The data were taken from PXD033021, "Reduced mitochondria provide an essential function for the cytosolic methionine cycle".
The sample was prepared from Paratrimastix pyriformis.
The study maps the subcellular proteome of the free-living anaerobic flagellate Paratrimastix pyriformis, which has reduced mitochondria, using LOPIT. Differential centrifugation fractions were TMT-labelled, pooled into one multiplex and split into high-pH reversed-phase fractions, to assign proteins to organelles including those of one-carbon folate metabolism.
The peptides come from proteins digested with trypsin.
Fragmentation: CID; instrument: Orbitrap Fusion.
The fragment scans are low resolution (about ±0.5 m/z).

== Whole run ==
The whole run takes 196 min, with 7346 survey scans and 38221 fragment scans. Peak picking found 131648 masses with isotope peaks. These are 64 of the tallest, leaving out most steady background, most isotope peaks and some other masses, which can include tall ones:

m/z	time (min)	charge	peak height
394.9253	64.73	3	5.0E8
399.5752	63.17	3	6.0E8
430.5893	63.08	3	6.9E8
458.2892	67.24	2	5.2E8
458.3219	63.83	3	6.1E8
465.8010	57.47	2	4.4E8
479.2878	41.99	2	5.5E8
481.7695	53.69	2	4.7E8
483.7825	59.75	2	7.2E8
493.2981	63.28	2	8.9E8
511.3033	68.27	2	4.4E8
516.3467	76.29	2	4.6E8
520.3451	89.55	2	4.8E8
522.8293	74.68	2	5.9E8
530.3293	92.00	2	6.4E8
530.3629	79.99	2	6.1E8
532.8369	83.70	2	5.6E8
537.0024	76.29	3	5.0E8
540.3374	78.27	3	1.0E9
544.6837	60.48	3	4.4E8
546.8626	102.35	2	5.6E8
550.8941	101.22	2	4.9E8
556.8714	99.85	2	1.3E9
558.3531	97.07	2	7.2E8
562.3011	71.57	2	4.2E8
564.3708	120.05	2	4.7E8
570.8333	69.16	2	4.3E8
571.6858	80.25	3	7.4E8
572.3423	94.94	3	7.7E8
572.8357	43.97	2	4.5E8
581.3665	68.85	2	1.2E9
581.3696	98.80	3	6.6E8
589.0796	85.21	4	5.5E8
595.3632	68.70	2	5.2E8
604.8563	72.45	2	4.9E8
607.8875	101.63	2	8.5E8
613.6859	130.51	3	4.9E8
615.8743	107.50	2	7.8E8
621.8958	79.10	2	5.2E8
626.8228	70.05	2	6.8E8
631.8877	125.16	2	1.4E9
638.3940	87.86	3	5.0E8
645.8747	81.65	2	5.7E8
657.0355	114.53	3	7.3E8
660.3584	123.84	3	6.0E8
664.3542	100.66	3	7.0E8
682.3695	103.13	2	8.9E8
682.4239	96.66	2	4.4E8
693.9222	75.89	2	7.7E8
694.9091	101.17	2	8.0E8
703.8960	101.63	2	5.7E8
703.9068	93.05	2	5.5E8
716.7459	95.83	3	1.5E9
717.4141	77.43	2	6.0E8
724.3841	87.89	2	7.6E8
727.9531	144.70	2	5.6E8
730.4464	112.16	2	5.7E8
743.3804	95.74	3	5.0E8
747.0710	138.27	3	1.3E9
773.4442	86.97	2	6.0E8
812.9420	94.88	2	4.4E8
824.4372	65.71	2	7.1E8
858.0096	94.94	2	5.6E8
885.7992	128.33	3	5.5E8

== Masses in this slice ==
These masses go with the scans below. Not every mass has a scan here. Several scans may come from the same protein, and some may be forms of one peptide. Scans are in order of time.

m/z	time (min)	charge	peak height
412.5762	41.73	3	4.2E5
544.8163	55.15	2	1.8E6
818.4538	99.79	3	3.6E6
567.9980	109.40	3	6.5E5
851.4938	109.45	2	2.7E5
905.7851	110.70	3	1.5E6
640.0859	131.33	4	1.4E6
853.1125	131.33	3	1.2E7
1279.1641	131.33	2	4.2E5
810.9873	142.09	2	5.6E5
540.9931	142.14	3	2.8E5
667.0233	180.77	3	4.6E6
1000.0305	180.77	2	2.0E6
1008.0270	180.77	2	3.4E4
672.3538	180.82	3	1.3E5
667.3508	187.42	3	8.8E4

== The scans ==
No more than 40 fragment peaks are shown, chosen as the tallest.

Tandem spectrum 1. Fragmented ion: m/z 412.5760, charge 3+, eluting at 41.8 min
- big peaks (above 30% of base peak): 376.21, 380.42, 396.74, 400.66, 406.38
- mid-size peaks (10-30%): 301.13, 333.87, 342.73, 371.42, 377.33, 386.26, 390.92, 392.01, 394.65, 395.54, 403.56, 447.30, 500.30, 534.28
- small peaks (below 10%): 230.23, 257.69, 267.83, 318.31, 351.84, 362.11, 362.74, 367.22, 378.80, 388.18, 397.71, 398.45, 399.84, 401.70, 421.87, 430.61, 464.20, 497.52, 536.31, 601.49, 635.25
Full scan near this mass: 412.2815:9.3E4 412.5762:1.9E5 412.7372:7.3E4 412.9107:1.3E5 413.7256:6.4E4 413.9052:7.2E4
Match: (tmt)-HFSTSAK(tmt)
How sure: near certain, 99%
Other candidates: none
Protein: Ras-related protein Rab-21 (PAPYR_3603, A0ABQ8UM07)
Peak identities: y1 376.21 | b5-H2O++ 386.26 | y2 447.30 | b5++ 395.54 | y3 534.28 | b3++ 301.13 | b4-H2O++ 342.73 | b4++ 351.84 | b1 367.22 | b6++ 430.61 | y4 635.25 | y4++ 318.31 | b3 601.49 | y3++ 267.83 | b2++ 257.69

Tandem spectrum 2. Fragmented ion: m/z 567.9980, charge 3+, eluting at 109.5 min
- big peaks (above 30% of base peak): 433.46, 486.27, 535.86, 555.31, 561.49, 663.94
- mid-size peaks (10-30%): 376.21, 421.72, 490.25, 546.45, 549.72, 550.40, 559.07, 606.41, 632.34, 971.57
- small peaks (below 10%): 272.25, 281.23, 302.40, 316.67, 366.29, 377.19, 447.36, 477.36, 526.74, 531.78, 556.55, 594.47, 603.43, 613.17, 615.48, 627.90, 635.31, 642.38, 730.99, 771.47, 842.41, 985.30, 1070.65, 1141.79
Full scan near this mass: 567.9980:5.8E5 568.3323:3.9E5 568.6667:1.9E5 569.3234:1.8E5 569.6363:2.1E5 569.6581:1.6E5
Match: (tmt)-ADILEAEVAQGK(tmt)
How sure: near certain, 99%
Other candidates: none
Protein: Uncharacterized protein (PAPYR_10203, A0ABQ8U6J1)
Peak identities: b8++ 535.86 | y2 433.46 | b7++ 486.27 | y3 561.49 | b11++ 663.94 | b7 971.57 | y1 376.21 | y4 632.34 | b6++ or y6-H2O++ 421.72 | b5 771.47 | y4-NH3 615.48 | y3++ 281.23 | b8-H2O++ 526.74 | b6 842.41 | b8 1070.65 | y1 iso1 377.19 | b4 642.38 | y5++ 366.29 | b7-H2O++ 477.36 | b9 1141.79 | y4++ 316.67

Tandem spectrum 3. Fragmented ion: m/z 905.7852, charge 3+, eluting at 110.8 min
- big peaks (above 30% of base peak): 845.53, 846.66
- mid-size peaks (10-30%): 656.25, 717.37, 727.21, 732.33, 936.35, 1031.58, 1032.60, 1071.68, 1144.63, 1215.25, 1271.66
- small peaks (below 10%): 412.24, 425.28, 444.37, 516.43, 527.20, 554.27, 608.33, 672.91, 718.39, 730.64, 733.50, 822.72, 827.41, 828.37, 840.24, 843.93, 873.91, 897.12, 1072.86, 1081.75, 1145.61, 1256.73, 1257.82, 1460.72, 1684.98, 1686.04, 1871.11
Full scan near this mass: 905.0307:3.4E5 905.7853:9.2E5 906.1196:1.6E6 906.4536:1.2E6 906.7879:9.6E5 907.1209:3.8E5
Match: (tmt)-TIC(cam)QLPEGQDEALWQYEHLR
How sure: near certain, 99%
Other candidates: none
Protein: Preimplantation protein 3 (PAPYR_10489, A0ABQ8UBM8)
Peak identities: y6 or b5 845.53 | y7 1031.58 | y15++ or b14++ 936.35 | b4 732.33 | y5 717.37 | y7 iso1 1032.60 | y8 1144.63 | y16-H2O+++ 656.25 | b7 1071.68 | b13 iso1 1686.04 | y8 iso1 1145.61 | y4 554.27 | y10++ 672.91 | y3 425.28 | b16++ 1081.75 | b13 1684.98 | y5 iso1 718.39 | y9++ 608.33 | b7 iso1 1072.86 | b4 iso1 733.50 | b9 1256.73 | b2 444.37 | y11++ 730.64 | y7++ 516.43

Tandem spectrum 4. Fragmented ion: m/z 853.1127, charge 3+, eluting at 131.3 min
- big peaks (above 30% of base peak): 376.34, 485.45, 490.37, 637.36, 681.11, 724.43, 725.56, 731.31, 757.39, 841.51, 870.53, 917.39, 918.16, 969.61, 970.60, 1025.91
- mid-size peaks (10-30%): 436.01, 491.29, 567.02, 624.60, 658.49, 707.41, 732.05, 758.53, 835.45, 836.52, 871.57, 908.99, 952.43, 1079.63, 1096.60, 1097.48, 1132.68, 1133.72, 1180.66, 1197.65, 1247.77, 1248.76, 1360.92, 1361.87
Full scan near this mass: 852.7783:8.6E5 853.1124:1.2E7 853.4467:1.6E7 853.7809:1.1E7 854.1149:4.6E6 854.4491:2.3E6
Match: (tmt)-DANGAVLVYDITDQESFNK(tmt)
How sure: near certain, 99%
Other candidates: none
Protein: Ras-related protein Rab-21 (PAPYR_3603, A0ABQ8UM07)
Peak identities: b8 969.61 | y4 724.43 | b6 757.39 | b8++ 485.45 | y2 490.37 | b8 iso1 970.60 | b15++ 917.39 | b7 870.53 | y3 637.36 | b12++ 731.31 | b11++ 681.11 | y4 iso1 725.56 | y1 376.34 | b9 1132.68 | b7++ 436.01 | y7 1096.60 | y5-H2O or y12-H2O++ 835.45 | y8 1197.65 | b11 1360.92 | b6 iso1 758.53 | b5 658.49 | b7 iso1 871.57 | b9++ 567.02 | b10 1247.77 | b10 iso1 1248.76 | b10++ 624.60 | y8-NH3 1180.66 | y7-NH3 1079.63 | b11 iso1 1361.87 | y7 iso1 1097.48 | y4-NH3 707.41

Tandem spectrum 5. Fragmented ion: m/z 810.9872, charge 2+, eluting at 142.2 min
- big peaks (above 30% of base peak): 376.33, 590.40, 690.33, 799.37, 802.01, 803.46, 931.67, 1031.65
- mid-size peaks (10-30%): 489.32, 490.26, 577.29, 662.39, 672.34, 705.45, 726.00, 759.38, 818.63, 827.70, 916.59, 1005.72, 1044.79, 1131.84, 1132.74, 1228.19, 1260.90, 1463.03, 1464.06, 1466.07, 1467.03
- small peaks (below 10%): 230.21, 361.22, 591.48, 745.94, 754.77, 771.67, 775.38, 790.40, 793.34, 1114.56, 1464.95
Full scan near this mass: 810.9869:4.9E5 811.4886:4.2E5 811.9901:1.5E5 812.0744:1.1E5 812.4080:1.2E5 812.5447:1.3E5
Match: (tmt)-MESLILDTLK(tmt)
How sure: near certain, 99%
Other candidates: none
Protein: G2/mitotic-specific cyclin-B (PAPYR_103, A0ABQ8UVI8)
Peak identities: y3 590.40 | b7 1031.65 | b4 690.33 | parent-H2O++ 802.01 | b5 803.46 | y6 931.67 | y1 376.33 | b2 490.26 | y4 705.45 | y8 1131.84 | b6 916.59 | b3 577.29 | y5 818.63 | y9 1260.90 | y7 1044.79 | y2 489.32 | b4-H2O 672.34 | a4 662.39 | b8-H2O 1114.56 | y3 iso1 591.48 | b1 361.22

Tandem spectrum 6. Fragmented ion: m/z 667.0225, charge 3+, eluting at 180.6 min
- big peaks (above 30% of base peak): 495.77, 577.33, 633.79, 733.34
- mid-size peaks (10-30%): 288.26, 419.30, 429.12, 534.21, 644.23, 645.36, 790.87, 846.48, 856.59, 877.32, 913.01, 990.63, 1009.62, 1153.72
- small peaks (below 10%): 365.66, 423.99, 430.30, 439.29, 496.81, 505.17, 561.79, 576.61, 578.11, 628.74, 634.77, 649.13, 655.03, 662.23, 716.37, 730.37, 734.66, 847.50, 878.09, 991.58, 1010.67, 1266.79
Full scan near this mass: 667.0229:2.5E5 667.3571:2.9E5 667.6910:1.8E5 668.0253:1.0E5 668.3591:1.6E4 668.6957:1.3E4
Match: (tmt)-NVADTFLYLAQDMLR
How sure: near certain, 99%
Other candidates: none
Protein: Ras-related protein Rab-21 (PAPYR_3603, A0ABQ8UM07)
Peak identities: b8++ 577.33 | b9++ 633.79 | y6 733.34 | b7++ 495.77 | b7 990.63 | b14++ 913.01 | b12++ 790.87 | y7 846.48 | y4 534.21 | b13++ 856.59 | b6 877.32 | y3 419.30 | y2 288.26 | y5-NH3 645.36 | y8 1009.62 | b8 1153.72 | y5-H2O 644.23 | y8++ 505.17 | b6++ 439.29 | y5 662.23 | b5 730.37 | y6-NH3 716.37 | y7++ 423.99 | y9++ 561.79 | y8 iso1 1010.67 | b9 1266.79

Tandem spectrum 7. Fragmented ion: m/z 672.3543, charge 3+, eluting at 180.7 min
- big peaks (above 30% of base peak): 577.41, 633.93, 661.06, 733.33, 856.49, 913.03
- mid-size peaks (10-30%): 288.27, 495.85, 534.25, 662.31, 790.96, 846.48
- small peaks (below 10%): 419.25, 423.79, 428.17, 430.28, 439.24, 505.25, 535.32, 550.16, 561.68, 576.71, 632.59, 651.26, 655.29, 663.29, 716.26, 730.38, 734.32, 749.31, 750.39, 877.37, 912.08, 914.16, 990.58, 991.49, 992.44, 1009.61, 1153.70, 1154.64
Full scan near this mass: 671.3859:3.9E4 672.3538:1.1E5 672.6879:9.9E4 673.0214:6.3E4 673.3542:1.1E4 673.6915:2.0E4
Against scan 6, this peptide measures about 16.00 Da heavier. Recurring here: scan 6's b6, b7, b7++, b8, b8++, b9++, b12++ and y2. Shifted by that mass: scan 6's y4 to 550.16, y6 to 749.31.
Match: (tmt)-NVADTFLYLAQDM(ox)LR
How sure: near certain, 99%
Other candidates: none
Protein: Ras-related protein Rab-21 (PAPYR_3603, A0ABQ8UM07)
Peak identities: b9++ 633.93 | b8++ 577.41 | b11++ 733.33 | y2 288.27 | b7++ 495.85 | b12++ 790.96 | b7 990.58 | b8 1153.70 | y6 749.31 | b7 iso1 991.49 | b6 877.37 | y4 550.16 | y6 iso1 750.39 | b8 iso1 1154.64 | b5 730.38 | b14-H2O++ 912.08

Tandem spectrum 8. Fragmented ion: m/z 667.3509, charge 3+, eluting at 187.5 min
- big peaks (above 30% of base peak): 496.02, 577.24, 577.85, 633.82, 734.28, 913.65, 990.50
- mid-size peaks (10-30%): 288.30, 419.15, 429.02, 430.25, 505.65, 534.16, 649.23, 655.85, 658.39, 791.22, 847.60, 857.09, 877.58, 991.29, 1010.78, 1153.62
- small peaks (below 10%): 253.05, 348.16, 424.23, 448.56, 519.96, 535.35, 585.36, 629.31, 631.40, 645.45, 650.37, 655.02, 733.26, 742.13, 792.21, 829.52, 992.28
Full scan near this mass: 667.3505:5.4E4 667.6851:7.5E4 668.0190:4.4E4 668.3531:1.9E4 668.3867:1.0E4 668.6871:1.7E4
Compared with scan 6, this peptide measures about 0.99 Da heavier. The peaks in common include that scan's b8++, b9++, b12++, y2, y3, y4, y7++ and y8++.
Match: (tmt)-NVADTFLYLAQ(deam)DMLR
How sure: very likely, 90%
Other candidates: none
Protein: Ras-related protein Rab-21 (PAPYR_3603, A0ABQ8UM07)
Peak identities: b8++ 577.24 | y6 734.28 | b9++ 633.82 | b14++ 913.65 | b7 990.50 | b7++ 496.02 | y3 419.15 | y7 847.60 | b6 877.58 | b13++ 857.09 | y8++ 505.65 | y4 534.16 | b8 1153.62 | y2 288.30 | b12++ 791.22 | y5-H2O 645.45 | b4 629.31 | y7++ 424.23

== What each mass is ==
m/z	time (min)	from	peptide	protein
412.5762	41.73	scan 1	(tmt)-HFSTSAK(tmt)	Ras-related protein Rab-21 (A0ABQ8UM07)
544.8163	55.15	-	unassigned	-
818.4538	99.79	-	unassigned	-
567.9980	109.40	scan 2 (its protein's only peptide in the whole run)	(tmt)-ADILEAEVAQGK(tmt)	Uncharacterized protein (A0ABQ8U6J1) (rests on one peptide)
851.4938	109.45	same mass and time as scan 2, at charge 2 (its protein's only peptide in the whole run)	(tmt)-ADILEAEVAQGK(tmt)	Uncharacterized protein (A0ABQ8U6J1) (rests on one peptide)
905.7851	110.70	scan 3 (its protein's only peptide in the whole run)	(tmt)-TIC(cam)QLPEGQDEALWQYEHLR	Preimplantation protein 3 (A0ABQ8UBM8) (rests on one peptide)
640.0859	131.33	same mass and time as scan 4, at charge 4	(tmt)-DANGAVLVYDITDQESFNK(tmt)	Ras-related protein Rab-21 (A0ABQ8UM07)
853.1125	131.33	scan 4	(tmt)-DANGAVLVYDITDQESFNK(tmt)	Ras-related protein Rab-21 (A0ABQ8UM07)
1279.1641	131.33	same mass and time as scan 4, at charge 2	(tmt)-DANGAVLVYDITDQESFNK(tmt)	Ras-related protein Rab-21 (A0ABQ8UM07)
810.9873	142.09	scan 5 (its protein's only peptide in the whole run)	(tmt)-MESLILDTLK(tmt)	G2/mitotic-specific cyclin-B (A0ABQ8UVI8) (rests on one peptide)
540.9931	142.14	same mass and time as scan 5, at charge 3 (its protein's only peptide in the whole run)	(tmt)-MESLILDTLK(tmt)	G2/mitotic-specific cyclin-B (A0ABQ8UVI8) (rests on one peptide)
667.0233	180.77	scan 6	(tmt)-NVADTFLYLAQDMLR	Ras-related protein Rab-21 (A0ABQ8UM07)
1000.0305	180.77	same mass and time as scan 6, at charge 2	(tmt)-NVADTFLYLAQDMLR	Ras-related protein Rab-21 (A0ABQ8UM07)
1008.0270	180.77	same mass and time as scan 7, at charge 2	(tmt)-NVADTFLYLAQDM(ox)LR	Ras-related protein Rab-21 (A0ABQ8UM07)
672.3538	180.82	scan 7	(tmt)-NVADTFLYLAQDM(ox)LR	Ras-related protein Rab-21 (A0ABQ8UM07)
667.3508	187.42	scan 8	(tmt)-NVADTFLYLAQ(deam)DMLR	Ras-related protein Rab-21 (A0ABQ8UM07)

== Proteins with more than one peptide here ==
- Scans 1, 4, 6, 7 and 8: 3 peptides of Ras-related protein Rab-21 (PAPYR_3603, A0ABQ8UM07). These scans cover residues 75-93, 142-148 and 152-166 of its 200 residues.